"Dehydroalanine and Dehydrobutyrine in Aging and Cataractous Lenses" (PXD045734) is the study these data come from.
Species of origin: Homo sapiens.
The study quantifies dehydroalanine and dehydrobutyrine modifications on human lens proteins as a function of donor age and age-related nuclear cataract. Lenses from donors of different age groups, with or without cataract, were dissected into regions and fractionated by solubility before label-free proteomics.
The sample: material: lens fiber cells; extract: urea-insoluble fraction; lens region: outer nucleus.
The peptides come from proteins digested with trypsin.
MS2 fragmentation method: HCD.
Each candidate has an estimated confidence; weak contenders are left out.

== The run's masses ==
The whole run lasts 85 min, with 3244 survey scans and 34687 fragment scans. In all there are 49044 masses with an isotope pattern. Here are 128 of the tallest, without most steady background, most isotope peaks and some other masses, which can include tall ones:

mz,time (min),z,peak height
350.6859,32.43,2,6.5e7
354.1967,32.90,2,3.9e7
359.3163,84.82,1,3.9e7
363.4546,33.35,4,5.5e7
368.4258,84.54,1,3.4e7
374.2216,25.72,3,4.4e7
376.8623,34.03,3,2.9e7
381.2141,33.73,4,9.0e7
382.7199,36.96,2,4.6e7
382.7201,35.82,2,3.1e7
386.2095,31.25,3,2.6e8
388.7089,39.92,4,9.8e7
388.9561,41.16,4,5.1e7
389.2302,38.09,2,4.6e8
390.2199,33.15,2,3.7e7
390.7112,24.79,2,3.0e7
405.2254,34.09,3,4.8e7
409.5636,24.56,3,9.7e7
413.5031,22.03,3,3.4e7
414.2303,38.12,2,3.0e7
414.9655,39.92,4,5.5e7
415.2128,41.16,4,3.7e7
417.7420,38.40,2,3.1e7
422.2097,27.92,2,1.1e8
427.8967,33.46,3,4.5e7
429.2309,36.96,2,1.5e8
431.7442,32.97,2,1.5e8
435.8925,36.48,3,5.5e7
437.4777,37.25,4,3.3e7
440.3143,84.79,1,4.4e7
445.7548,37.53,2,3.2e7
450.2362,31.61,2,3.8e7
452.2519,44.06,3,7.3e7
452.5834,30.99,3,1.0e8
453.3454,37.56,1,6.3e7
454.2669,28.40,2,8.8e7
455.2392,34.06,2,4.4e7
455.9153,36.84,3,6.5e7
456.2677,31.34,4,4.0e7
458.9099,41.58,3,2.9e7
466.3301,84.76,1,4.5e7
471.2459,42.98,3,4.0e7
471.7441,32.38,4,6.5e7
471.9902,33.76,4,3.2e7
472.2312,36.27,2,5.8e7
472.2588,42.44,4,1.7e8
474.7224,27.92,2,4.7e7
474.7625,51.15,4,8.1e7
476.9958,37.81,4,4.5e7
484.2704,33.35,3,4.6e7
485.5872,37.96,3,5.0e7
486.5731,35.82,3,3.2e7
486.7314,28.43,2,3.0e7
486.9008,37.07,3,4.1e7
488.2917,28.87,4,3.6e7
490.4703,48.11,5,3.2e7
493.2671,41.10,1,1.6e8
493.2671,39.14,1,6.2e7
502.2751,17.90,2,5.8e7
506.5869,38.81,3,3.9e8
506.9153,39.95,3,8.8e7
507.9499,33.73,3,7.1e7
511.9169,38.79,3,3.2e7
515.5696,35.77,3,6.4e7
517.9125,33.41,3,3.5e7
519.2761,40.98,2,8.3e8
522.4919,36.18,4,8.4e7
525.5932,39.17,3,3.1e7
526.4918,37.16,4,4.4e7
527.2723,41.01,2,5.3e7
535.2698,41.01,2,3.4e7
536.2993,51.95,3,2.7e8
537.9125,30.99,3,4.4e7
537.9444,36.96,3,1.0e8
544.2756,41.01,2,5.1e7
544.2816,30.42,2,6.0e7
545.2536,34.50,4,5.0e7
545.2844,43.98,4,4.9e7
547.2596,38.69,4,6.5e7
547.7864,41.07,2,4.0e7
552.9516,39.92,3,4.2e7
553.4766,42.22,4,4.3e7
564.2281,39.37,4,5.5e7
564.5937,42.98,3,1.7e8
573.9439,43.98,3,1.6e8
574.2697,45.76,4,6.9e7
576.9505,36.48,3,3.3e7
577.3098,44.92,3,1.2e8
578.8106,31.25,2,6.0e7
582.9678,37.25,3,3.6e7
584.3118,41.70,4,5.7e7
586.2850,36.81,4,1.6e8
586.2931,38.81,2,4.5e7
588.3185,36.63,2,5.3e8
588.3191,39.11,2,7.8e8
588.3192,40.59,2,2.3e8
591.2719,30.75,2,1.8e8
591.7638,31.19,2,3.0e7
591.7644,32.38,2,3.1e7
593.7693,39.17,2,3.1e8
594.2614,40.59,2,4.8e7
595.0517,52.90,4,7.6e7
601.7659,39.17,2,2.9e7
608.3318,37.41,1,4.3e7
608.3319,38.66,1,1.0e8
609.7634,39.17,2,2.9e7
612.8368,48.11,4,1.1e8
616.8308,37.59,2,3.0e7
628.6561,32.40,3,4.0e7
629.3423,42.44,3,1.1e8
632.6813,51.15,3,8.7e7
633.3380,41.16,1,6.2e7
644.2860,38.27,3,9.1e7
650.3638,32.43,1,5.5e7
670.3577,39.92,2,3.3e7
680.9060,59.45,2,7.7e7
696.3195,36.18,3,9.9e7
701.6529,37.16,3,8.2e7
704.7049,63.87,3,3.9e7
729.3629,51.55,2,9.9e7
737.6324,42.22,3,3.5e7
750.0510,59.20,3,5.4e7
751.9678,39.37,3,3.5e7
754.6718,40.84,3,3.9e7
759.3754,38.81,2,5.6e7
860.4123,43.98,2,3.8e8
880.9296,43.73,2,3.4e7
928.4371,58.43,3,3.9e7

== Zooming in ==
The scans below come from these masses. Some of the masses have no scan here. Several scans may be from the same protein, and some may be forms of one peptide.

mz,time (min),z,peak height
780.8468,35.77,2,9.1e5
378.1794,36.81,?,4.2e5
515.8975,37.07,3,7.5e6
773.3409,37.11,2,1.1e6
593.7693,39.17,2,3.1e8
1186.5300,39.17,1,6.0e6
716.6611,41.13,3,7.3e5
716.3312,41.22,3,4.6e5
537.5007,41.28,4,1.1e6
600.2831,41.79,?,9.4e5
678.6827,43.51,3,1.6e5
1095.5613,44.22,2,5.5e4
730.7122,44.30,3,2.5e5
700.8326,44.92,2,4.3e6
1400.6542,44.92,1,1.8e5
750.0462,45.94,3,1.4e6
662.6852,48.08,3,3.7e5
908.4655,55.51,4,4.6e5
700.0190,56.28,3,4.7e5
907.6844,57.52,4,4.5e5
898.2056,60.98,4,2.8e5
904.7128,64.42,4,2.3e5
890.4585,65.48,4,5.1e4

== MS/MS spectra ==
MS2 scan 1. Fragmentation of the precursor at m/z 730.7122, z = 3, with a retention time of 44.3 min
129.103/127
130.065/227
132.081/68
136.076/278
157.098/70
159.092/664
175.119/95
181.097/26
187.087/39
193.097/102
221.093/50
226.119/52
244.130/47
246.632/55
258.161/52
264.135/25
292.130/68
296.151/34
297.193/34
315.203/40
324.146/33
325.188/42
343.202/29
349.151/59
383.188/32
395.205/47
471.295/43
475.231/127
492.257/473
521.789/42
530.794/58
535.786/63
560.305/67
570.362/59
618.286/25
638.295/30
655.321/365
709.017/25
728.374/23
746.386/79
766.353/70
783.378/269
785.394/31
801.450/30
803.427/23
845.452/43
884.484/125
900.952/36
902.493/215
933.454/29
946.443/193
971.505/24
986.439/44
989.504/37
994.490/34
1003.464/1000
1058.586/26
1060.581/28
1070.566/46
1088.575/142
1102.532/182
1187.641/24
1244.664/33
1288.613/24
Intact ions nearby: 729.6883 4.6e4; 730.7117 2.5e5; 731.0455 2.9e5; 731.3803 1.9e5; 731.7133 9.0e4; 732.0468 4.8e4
Matches:
  VGSVKVSSGTWVGYQYPGYR, probability 99%
Protein: Beta-crystallin B1 (CRYBB1, P53674)
Assigned peaks:
175.119  y1+
395.205  y3+
492.257  y4+
246.632  y4++
655.321  y5+
783.378  y6+
946.443  y7+
1003.464  y8+
1102.532  y9+
1288.613  y10+
157.098  b2+
244.130  b3+
343.202  b4+
471.295  b5+
570.362  b6+
801.450  b9+
902.493  b10+
1088.575  b11+
1187.641  b12+
1244.664  b13+
475.231  y4-NH3+
638.295  y5-NH3+
766.353  y6-NH3+
986.439  y8-NH3+
226.119  b3-H2O+
325.188  b4-H2O+
884.484  b10-H2O+
1070.566  b11-H2O+
535.786  b11-H2O++
129.103  a2+
315.203  a4+
1060.581  a11+
193.097  int. GY-CO
221.093  int. GY
264.135  int. YQ-CO
292.130  int. YQ
349.151  int. GYQ
136.076  Imm-Y
159.092  Imm-W

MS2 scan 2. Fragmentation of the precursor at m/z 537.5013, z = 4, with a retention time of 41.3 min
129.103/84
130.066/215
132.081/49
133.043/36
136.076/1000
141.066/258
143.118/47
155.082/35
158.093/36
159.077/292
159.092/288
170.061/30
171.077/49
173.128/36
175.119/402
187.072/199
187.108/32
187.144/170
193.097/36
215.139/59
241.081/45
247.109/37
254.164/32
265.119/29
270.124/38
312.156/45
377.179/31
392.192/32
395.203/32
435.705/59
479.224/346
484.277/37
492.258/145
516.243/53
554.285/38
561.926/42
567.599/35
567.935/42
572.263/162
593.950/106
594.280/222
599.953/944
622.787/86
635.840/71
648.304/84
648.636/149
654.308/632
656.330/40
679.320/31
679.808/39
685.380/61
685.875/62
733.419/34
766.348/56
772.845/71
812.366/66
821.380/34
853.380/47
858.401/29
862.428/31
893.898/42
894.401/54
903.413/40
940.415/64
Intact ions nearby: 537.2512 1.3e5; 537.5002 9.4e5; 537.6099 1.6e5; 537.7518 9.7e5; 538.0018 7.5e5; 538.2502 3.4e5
Matches:
  GEYPRWNTWSSSYRSDR, probability 99%
Protein: Beta-crystallin B1 (CRYBB1, P53674)
Assigned peaks:
175.119  y1+
377.179  y3+
392.192  y6++
435.705  y7++
479.224  y8++
572.263  y9++
622.787  y10++
679.808  y11++
772.845  y12++
567.599  y13+++
599.953  y14+++
654.308  y15+++
187.072  b2+
903.413  b7+
158.093  y1-NH3+
679.320  y5-NH3+
766.348  y6-NH3+
853.380  y7-NH3+
940.415  y8-NH3+
159.077  a2+
254.164  int. PR
554.285  int. PRWN
136.076  Imm-Y
159.092  Imm-W
567.935  y13+++ 13C

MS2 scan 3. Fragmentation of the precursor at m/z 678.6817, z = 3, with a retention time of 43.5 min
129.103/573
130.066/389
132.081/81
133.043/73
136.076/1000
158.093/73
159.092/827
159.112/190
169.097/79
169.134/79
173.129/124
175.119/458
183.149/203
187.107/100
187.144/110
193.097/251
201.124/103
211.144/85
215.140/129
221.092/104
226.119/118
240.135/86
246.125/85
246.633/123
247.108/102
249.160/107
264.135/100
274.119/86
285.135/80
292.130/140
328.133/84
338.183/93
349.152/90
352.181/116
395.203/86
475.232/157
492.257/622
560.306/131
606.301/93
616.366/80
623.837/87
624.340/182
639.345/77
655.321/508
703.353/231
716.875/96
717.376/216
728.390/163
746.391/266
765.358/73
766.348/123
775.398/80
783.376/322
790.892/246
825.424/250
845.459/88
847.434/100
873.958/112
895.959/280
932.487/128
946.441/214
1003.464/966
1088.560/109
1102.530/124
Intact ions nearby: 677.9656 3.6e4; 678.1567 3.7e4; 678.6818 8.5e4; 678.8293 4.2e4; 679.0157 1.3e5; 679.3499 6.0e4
Against scan 1, this peptide measures about 156.09 Da lighter. Shared peaks include that scan's y3+, y4+, y4++, y5+, y6+, y7+, y8+ and y9+. Shifted by that mass: scan 1's b4+ to 187.107 (b2+ here), b11+ to 932.487 (b9+ here), b13+ to 1088.560 (b11+ here).
Matches:
  SVKVSSGTWVGYQYPGYR, probability 99%
Protein: Beta-crystallin B1 (CRYBB1, P53674)
Assigned peaks:
175.119  y1+
338.183  y2+
395.203  y3+
492.257  y4+
246.633  y4++
655.321  y5+
783.376  y6+
946.441  y7+
1003.464  y8+
1102.530  y9+
187.107  b2+
932.487  b9+
1088.560  b11+
158.093  y1-NH3+
475.232  y4-NH3+
766.348  y6-NH3+
169.097  b2-H2O+
728.390  b8-H2O+
159.112  a2+
193.097  int. GY-CO
221.092  int. GY
264.135  int. YQ-CO
292.130  int. YQ
349.152  int. GYQ
136.076  Imm-Y
159.092  Imm-W

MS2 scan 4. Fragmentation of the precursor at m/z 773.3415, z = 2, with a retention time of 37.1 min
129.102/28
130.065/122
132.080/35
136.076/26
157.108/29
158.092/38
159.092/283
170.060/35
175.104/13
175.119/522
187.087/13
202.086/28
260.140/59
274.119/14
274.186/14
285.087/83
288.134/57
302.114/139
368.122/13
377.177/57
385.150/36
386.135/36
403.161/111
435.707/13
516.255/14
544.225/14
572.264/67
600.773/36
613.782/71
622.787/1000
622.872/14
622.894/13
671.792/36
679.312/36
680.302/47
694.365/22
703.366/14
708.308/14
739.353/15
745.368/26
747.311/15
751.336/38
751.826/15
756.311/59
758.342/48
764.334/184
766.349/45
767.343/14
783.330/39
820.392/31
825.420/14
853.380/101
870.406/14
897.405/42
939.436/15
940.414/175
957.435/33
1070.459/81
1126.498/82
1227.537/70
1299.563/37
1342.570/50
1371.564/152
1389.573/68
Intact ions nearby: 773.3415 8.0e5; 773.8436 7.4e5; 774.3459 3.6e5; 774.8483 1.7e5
Against scan 2, the neutral mass is about 601.31 Da lighter. The peaks in common include scan 2's y1+, y3+, y7++, y9++ and y10++. Moved by the same mass: scan 2's b7+ to 302.114 (b2+ here).
Matches:
  WN[Deamidated]TWSSSYRSDR, probability 99%
Protein: Beta-crystallin B1 (CRYBB1, P53674)
Assigned peaks:
175.119  y1+
377.177  y3+
870.406  y7+
435.707  y7++
957.435  y8+
572.264  y9++
622.787  y10++
680.302  y11++
302.114  b2+
403.161  b3+
1371.564  b11+
157.108  y1-H2O+
158.092  y1-NH3+
516.255  y4-NH3+
679.312  y5-NH3+
766.349  y6-NH3+
853.380  y7-NH3+
939.436  y8-H2O+
940.414  y8-NH3+
1126.498  y9-NH3+
1227.537  y10-NH3+
613.782  y10-H2O++
1342.570  y11-NH3+
671.792  y11-NH3++
285.087  b2-NH3+
385.150  b3-H2O+
386.135  b3-NH3+
274.119  a2+
764.334  parent-H2O++
260.140  int. TW-CO
288.134  int. TW
136.076  Imm-Y
159.092  Imm-W

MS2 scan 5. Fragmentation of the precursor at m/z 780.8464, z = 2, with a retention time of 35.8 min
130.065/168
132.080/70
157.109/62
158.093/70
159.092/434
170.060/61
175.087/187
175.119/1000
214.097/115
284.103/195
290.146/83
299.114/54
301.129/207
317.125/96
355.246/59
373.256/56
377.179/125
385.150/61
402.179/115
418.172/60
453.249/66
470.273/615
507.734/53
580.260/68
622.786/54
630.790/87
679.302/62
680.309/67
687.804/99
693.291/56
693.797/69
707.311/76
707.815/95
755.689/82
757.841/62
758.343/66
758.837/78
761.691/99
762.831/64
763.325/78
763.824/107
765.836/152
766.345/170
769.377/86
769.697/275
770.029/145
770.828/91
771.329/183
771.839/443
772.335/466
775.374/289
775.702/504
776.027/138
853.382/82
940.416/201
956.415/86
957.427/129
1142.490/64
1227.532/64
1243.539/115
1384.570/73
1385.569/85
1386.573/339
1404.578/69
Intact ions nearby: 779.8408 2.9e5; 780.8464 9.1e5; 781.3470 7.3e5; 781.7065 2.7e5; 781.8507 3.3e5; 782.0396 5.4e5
Matches: no confident match

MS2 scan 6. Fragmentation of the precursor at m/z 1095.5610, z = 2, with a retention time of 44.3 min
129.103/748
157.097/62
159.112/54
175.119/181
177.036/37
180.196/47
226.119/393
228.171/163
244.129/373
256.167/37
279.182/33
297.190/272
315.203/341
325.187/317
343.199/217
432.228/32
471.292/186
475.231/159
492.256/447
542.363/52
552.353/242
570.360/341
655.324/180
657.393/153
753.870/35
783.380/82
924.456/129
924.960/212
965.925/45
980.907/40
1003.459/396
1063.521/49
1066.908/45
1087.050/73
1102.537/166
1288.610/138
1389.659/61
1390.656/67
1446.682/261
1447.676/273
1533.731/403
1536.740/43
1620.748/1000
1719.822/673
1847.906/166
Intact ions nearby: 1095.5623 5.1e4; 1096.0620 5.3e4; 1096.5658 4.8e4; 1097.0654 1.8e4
Same neutral mass as scan 1, in a different charge state and at about the same time. Recurring here: that scan's b6+, y1+, y4+, y5+, y6+, y8+, y9+ and y10+.
Matches:
  VGSVKVSSGTWVGYQYPGYR, probability 99%
Protein: Beta-crystallin B1 (CRYBB1, P53674)
Assigned peaks:
175.119  y1+
492.256  y4+
655.324  y5+
783.380  y6+
1003.459  y8+
1102.537  y9+
1288.610  y10+
1389.659  y11+
1446.682  y12+
1620.748  y14+
1719.822  y15+
1847.906  y16+
924.456  y16++
157.097  b2+
244.129  b3+
343.199  b4+
471.292  b5+
570.360  b6+
657.393  b7+
475.231  y4-NH3+
226.119  b3-H2O+
325.187  b4-H2O+
552.353  b6-H2O+
129.103  a2+
315.203  a4+
542.363  a6+
1087.050  parent-NH3++
228.171  int. VK
924.960  y16++ 13C
1390.656  y11+ 13C
1447.676  y12+ 13C

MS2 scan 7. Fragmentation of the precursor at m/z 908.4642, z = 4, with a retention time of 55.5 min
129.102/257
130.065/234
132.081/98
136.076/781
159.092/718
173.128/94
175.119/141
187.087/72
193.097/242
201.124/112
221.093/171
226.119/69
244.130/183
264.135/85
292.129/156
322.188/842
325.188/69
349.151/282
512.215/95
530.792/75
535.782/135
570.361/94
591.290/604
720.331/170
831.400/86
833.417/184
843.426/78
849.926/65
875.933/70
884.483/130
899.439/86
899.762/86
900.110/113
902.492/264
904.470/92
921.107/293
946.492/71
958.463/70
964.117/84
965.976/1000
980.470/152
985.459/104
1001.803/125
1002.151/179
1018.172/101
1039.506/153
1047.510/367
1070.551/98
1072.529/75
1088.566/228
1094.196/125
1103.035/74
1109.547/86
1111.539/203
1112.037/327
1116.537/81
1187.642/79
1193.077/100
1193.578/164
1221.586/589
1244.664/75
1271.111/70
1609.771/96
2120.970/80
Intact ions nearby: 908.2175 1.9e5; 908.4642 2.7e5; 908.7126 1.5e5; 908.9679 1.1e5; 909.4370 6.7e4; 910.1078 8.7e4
Matches:
  VGSVKVSSGTWVGYQYPGYRGYQYLLEPGDFR at M+2, probability 99%
Protein: Beta-crystallin B1 (CRYBB1, P53674)
Assigned peaks:
175.119  y1+
322.188  y2+
591.290  y5+
720.331  y6+
833.417  y7+
946.492  y8+
965.976  y16++
1047.510  y17++
1111.539  y18++
1193.077  y19++
1221.586  y20++
1271.111  y21++
244.130  b3+
570.361  b6+
902.492  b10+
1088.566  b11+
1187.642  b12+
1244.664  b13+
849.926  b16++
1103.035  y18-NH3++
226.119  b3-H2O+
325.188  b4-H2O+
884.483  b10-H2O+
1070.551  b11-H2O+
535.782  b11-H2O++
129.102  a2+
193.097  int. GY-CO
221.093  int. GY
264.135  int. YQ-CO
292.129  int. YQ
349.151  int. GYQ
512.215  int. GYQY
136.076  Imm-Y
159.092  Imm-W
1112.037  y18++ 13C
1193.578  y19++ 13C

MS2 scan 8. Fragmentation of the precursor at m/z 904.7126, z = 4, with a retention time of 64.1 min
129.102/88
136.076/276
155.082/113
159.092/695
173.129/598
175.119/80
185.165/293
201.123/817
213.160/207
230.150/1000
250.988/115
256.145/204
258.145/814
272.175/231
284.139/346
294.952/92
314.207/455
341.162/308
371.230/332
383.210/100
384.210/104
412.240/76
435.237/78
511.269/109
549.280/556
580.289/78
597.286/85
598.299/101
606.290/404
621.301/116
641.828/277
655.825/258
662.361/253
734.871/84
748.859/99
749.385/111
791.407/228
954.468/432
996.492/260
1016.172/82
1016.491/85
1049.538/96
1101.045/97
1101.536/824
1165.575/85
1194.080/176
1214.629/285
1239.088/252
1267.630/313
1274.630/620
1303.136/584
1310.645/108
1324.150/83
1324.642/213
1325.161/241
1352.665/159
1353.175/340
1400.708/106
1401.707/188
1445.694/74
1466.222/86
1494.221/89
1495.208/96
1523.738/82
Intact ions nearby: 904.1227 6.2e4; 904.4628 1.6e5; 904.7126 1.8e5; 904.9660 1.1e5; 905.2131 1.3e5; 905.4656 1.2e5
Matches: no confident match

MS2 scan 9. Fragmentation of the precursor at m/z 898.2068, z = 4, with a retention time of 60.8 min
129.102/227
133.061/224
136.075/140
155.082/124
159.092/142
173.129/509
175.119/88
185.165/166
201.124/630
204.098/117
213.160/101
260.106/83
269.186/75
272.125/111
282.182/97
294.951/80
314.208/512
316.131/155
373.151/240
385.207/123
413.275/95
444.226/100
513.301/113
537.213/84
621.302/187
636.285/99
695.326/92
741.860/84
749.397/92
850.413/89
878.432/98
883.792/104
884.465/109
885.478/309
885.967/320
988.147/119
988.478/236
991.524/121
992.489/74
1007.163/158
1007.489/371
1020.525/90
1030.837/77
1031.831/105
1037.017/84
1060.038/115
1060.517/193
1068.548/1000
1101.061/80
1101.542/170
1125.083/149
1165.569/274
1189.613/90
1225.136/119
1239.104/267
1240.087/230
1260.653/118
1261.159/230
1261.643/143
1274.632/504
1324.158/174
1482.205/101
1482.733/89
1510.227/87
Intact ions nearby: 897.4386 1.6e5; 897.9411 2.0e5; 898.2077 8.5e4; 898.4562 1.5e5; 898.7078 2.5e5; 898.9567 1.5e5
Matches:
  SIIVSAGPW[Dioxidation]VAFEQSNFRGEMFILEKGEYPR, probability 85%
Protein: Beta-crystallin B1 (CRYBB1, P53674)
Assigned peaks:
175.119  y1+
621.302  y5+
749.397  y6+
878.432  y7+
991.524  y8+
1037.017  y17++
1165.569  y19++
1239.104  y20++
1274.632  y21++
1324.158  y22++
988.147  y24+++
1510.227  y25++
1007.163  y25+++
1030.837  y26+++
201.124  b2+
314.208  b3+
413.275  b4+
1260.653  b12+
173.129  a2+
373.151  int. GPW[Dioxidation]
136.075  Imm-Y
159.092  Imm-W
988.478  y24+++ 13C

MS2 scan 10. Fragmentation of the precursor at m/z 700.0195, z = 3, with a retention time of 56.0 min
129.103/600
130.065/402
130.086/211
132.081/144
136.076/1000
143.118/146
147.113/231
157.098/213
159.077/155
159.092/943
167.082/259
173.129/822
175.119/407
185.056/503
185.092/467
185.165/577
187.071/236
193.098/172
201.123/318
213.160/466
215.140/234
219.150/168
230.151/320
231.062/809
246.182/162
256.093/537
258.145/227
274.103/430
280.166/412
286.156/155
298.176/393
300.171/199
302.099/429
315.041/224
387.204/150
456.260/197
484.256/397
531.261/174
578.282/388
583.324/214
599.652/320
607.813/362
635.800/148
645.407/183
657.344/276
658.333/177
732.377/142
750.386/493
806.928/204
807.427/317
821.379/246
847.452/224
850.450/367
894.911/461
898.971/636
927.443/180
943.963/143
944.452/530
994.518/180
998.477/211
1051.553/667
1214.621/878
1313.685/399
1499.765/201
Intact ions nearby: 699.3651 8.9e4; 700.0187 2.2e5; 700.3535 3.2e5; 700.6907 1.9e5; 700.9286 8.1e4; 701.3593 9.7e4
Matches:
  DDAPSLWVYGFSDRVGSVK, probability 99%
Protein: Beta-crystallin B1 (CRYBB1, P53674)
Assigned peaks:
147.113  y1+
246.182  y2+
645.407  y6+
1051.553  y10+
1214.621  y11+
607.813  y11++
1313.685  y12+
657.344  y12++
1499.765  y13+
750.386  y13++
806.928  y14++
850.450  y15++
898.971  y16++
599.652  y16+++
231.062  b2+
302.099  b3+
129.103  y1-H2O+
130.086  y1-NH3+
274.103  a3+
157.098  int. VG
159.077  int. DA-CO
167.082  int. PS-H2O
173.129  int. SL-CO
185.092  int. PS
187.071  int. DA
201.123  int. SL
280.166  int. PSL-H2O
286.156  int. WV
298.176  int. PSL
300.171  int. LW
387.204  int. SLW
484.256  int. PSLW
583.324  int. PSLWV
136.076  Imm-Y
159.092  Imm-W
807.427  y14++ 13C

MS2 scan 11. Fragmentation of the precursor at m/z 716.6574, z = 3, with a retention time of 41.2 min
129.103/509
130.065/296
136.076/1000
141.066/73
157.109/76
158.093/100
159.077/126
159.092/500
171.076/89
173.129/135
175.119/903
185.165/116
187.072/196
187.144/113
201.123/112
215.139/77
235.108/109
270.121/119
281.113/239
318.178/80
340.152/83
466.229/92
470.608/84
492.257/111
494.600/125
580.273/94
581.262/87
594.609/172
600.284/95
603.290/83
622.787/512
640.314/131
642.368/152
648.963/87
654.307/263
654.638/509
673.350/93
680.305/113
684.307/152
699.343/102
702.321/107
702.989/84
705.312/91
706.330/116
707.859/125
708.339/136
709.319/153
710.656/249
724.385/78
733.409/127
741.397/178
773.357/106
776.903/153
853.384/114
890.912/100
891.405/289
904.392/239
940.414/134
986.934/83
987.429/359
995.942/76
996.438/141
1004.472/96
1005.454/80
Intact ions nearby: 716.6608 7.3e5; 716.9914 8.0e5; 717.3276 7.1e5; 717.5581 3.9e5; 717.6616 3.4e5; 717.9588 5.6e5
Compared with scan 2, the neutral mass is about 0.97 Da heavier. Recurring here: that scan's b2+, y1+ and y10++. Moved by the same mass, divided by the ion's charge: scan 2's b7+ to 904.392, y11++ to 680.305, y14+++ to 600.284, y15+++ to 654.638.
Matches:
  GEYPRWN[Deamidated]TWSSSYRSDR, probability 90%
Protein: Beta-crystallin B1 (CRYBB1, P53674)
Assigned peaks:
175.119  y1+
622.787  y10++
680.305  y11++
600.284  y14+++
654.638  y15+++
187.072  b2+
603.290  b5+
904.392  b7+
1005.454  b8+
987.429  b16++
157.109  y1-H2O+
158.093  y1-NH3+
853.384  y7-NH3+
940.414  y8-NH3+
890.912  y14-H2O++
891.405  y14-NH3++
159.077  a2+
710.656  parent-H2O+++
136.076  Imm-Y
159.092  Imm-W

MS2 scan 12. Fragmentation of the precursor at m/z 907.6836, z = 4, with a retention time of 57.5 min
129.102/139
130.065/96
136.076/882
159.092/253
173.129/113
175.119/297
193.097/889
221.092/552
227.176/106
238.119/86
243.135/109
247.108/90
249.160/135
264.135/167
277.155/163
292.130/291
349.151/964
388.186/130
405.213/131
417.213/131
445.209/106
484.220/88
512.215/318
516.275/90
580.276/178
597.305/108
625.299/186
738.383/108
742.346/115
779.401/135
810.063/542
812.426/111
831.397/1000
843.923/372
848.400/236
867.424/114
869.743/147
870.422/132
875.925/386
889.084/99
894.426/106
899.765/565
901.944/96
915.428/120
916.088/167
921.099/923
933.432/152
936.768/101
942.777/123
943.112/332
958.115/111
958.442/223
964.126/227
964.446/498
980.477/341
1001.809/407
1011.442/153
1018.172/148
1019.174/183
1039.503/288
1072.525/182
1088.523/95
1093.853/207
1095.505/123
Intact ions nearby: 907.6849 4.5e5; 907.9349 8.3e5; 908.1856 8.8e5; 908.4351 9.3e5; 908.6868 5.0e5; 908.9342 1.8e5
Matches:
  GYQYLLEPGDFRHWN[Deamidated]EWGAFQ[Deamidated]PQM[Oxidation]QSLRR, probability 60%
  GYQYLLEPGDFRHWN[Deamidated]EWGAFQ[Deamidated]P[Oxidation]QMQSLRR, probability 10%
  GYQYLLEPGDFRHWN[Deamidated]EWGAFQPQ[Deamidated]M[Oxidation]QSLRR, probability 5%
  GYQYLLEPGDFRHWN[Deamidated]EWGAFQPQM[Oxidation]Q[Deamidated]SLRR, probability 5%
The doubt is over which residue is modified.
Protein: Beta-crystallin B1 (CRYBB1, P53674)
Assigned peaks (top candidate):
175.119  y1+
516.275  y8++
875.925  y14++
933.432  y15++
831.397  y19+++
869.743  y20+++
921.099  y22+++
1001.809  y24+++
1039.503  y25+++
1093.853  y26+++
221.092  b2+
349.151  b3+
512.215  b4+
625.299  b5+
738.383  b6+
867.424  b7+
843.923  y14-CH4SO++
193.097  a2+
484.220  a4+
597.305  a5+
227.176  int. LL
243.135  int. LE
249.160  int. YL-CO
264.135  int. YQ-CO
277.155  int. YL
292.130  int. YQ
405.213  int. QYL
445.209  int. AFQ[Deamidated]P
136.076  Imm-Y
159.092  Imm-W

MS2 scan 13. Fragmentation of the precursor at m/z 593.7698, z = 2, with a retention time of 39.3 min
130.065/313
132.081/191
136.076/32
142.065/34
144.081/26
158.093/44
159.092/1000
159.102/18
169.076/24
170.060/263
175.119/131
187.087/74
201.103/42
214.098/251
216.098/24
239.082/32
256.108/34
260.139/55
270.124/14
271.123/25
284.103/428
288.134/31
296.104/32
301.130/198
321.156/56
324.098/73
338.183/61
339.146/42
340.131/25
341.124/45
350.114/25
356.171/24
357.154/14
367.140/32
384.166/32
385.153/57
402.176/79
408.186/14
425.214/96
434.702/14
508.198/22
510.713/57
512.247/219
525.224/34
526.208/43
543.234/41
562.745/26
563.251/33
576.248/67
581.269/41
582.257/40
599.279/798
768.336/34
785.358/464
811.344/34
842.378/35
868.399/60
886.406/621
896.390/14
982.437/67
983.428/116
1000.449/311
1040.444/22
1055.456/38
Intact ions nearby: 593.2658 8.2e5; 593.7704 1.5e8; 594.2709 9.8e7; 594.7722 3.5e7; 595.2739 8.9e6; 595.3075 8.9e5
Matches:
  WNTWSSSYR, probability 99%
Protein: Beta-crystallin B1 (CRYBB1, P53674)
Assigned peaks:
175.119  y1+
338.183  y2+
425.214  y3+
512.247  y4+
599.279  y5+
785.358  y6+
886.406  y7+
1000.449  y8+
301.130  b2+
402.176  b3+
158.093  y1-NH3+
321.156  y2-NH3+
408.186  y3-NH3+
581.269  y5-H2O+
582.257  y5-NH3+
768.336  y6-NH3+
868.399  y7-H2O+
434.702  y7-H2O++
982.437  y8-H2O+
983.428  y8-NH3+
284.103  b2-NH3+
384.166  b3-H2O+
385.153  b3-NH3+
216.098  int. NT
260.139  int. TW-CO
270.124  int. TW-H2O
288.134  int. TW
136.076  Imm-Y
159.092  Imm-W

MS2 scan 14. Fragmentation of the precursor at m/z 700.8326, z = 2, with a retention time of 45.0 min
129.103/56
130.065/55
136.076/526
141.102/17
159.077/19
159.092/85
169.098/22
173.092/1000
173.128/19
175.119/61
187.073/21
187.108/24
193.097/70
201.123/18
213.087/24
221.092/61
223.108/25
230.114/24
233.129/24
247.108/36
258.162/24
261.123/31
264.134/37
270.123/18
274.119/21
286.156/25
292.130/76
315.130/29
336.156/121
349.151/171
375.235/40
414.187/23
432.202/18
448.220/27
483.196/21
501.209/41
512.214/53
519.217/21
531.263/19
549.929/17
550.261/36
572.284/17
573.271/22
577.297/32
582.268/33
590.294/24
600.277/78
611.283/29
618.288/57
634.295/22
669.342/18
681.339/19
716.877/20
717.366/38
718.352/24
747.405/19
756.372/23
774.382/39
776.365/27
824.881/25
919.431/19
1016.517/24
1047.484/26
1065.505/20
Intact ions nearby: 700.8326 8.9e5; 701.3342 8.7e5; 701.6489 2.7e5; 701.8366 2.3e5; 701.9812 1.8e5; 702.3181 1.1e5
Matches:
  VSSGTWVGYQYPG, probability 99%
Protein: Beta-crystallin B1 (CRYBB1, P53674)
Assigned peaks:
173.092  y2+
336.156  y3+
187.108  b2+
432.202  b5+
618.288  b6+
717.366  b7+
774.382  b8+
1065.505  b10+
169.098  b2-H2O+
600.277  b6-H2O+
756.372  b8-H2O+
919.431  b9-H2O+
1047.484  b10-H2O+
590.294  a6+
159.077  int. GT
193.097  int. GY-CO
221.092  int. GY
233.129  int. YP-CO
258.162  int. WV-CO
261.123  int. YP
264.134  int. YQ-CO
286.156  int. WV
292.130  int. YQ
349.151  int. GYQ
448.220  int. VGYQ
512.214  int. GYQY
136.076  Imm-Y
159.092  Imm-W

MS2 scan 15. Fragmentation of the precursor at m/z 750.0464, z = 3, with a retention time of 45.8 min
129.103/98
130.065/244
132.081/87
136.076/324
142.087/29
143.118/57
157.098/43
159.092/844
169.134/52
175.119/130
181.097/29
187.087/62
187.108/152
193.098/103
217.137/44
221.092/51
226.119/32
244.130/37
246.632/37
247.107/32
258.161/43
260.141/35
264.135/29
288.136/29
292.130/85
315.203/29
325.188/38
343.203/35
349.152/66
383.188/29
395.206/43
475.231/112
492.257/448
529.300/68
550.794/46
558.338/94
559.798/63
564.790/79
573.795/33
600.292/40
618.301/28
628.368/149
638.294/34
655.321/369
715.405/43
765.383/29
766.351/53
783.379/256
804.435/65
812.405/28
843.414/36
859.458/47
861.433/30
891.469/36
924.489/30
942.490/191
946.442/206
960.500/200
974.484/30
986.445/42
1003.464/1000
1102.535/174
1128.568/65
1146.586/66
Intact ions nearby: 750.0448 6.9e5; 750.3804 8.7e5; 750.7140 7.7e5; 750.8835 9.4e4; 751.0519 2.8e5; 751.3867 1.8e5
Against scan 1, this peptide measures about 58.00 Da heavier. Recurring here: scan 1's y3+, y4+, y4++, y5+, y6+, y7+, y8+ and y9+. Moved by the same mass: that scan's b5+ to 529.300, b6+ to 628.368, b9+ to 859.458, b10+ to 960.500, b11+ to 1146.586.
Matches:
  VGSVK[Carboxymethyl]VSSGTWVGYQYPGYR, probability 75%
Protein: Beta-crystallin B1 (CRYBB1, P53674), if the peptide is right
Assigned peaks:
175.119  y1+
395.206  y3+
492.257  y4+
246.632  y4++
655.321  y5+
783.379  y6+
946.442  y7+
1003.464  y8+
1102.535  y9+
157.098  b2+
244.130  b3+
343.203  b4+
529.300  b5+
628.368  b6+
715.405  b7+
859.458  b9+
960.500  b10+
1146.586  b11+
573.795  b11++
475.231  y4-NH3+
638.294  y5-NH3+
766.351  y6-NH3+
986.445  y8-NH3+
226.119  b3-H2O+
325.188  b4-H2O+
942.490  b10-H2O+
1128.568  b11-H2O+
564.790  b11-H2O++
129.103  a2+
315.203  a4+
187.108  int. SV
193.098  int. GY-CO
221.092  int. GY
260.141  int. TW-CO
264.135  int. YQ-CO
288.136  int. TW
292.130  int. YQ
349.152  int. GYQ
136.076  Imm-Y
159.092  Imm-W

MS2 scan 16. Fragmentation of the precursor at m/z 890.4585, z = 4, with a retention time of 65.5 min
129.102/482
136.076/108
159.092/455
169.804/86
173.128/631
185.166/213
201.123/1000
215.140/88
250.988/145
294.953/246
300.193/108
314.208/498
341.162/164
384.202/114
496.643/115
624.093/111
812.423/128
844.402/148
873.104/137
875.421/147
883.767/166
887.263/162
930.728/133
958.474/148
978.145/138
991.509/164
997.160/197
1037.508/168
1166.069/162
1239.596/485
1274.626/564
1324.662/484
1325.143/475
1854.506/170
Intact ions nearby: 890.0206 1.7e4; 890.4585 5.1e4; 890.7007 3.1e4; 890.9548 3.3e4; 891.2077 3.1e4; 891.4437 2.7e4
Matches:
  SIIVSAGPWVAFEQSN[Deamidated]FRGEMFILEKGEYPR, probability 45%
Protein: Beta-crystallin B1 (CRYBB1, P53674), if the peptide is right
Assigned peaks:
991.509  y8+
1037.508  y17++
1166.069  y19++
1239.596  y20++
1324.662  y22++
201.123  b2+
314.208  b3+
173.128  a2+
300.193  int. IVS
341.162  int. GPW
136.076  Imm-Y
159.092  Imm-W

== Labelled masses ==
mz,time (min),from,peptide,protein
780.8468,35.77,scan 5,no label,-
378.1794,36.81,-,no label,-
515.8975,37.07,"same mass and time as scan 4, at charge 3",WN[Deamidated]TWSSSYRSDR,CRYBB1
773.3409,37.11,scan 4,WN[Deamidated]TWSSSYRSDR,CRYBB1
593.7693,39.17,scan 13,WNTWSSSYR,CRYBB1
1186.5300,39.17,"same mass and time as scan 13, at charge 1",WNTWSSSYR,CRYBB1
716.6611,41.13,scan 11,GEYPRWN[Deamidated]TWSSSYRSDR,CRYBB1
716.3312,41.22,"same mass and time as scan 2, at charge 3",GEYPRWNTWSSSYRSDR,CRYBB1
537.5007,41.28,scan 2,GEYPRWNTWSSSYRSDR,CRYBB1
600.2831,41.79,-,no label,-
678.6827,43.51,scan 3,SVKVSSGTWVGYQYPGYR,CRYBB1
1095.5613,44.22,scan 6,VGSVKVSSGTWVGYQYPGYR,CRYBB1
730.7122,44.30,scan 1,VGSVKVSSGTWVGYQYPGYR,CRYBB1
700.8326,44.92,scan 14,VSSGTWVGYQYPG,CRYBB1
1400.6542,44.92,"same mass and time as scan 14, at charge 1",VSSGTWVGYQYPG,CRYBB1
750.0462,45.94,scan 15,VGSVK[Carboxymethyl]VSSGTWVGYQYPGYR (uncertain),"CRYBB1, if the peptide is right"
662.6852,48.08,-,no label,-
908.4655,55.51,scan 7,VGSVKVSSGTWVGYQYPGYRGYQYLLEPGDFR at M+2,CRYBB1
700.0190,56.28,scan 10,DDAPSLWVYGFSDRVGSVK,CRYBB1
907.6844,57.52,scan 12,GYQYLLEPGDFRHWN[Deamidated]EWGAFQ[Deamidated]PQM[Oxidation]QSLRR (site uncertain),CRYBB1
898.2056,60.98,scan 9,SIIVSAGPW[Dioxidation]VAFEQSNFRGEMFILEKGEYPR,CRYBB1
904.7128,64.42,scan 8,no label,-
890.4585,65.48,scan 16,SIIVSAGPWVAFEQSN[Deamidated]FRGEMFILEKGEYPR (only a guess),"CRYBB1, if the peptide is right"

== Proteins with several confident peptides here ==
- Scans 1, 2, 3, 4, 6, 7, 9, 10, 11, 12, 13 and 14: 10 peptides of Beta-crystallin B1 (CRYBB1, P53674). These scans cover residues 93-135 and 169-231 of its 252 residues. Scans 15 and 16 may belong here too.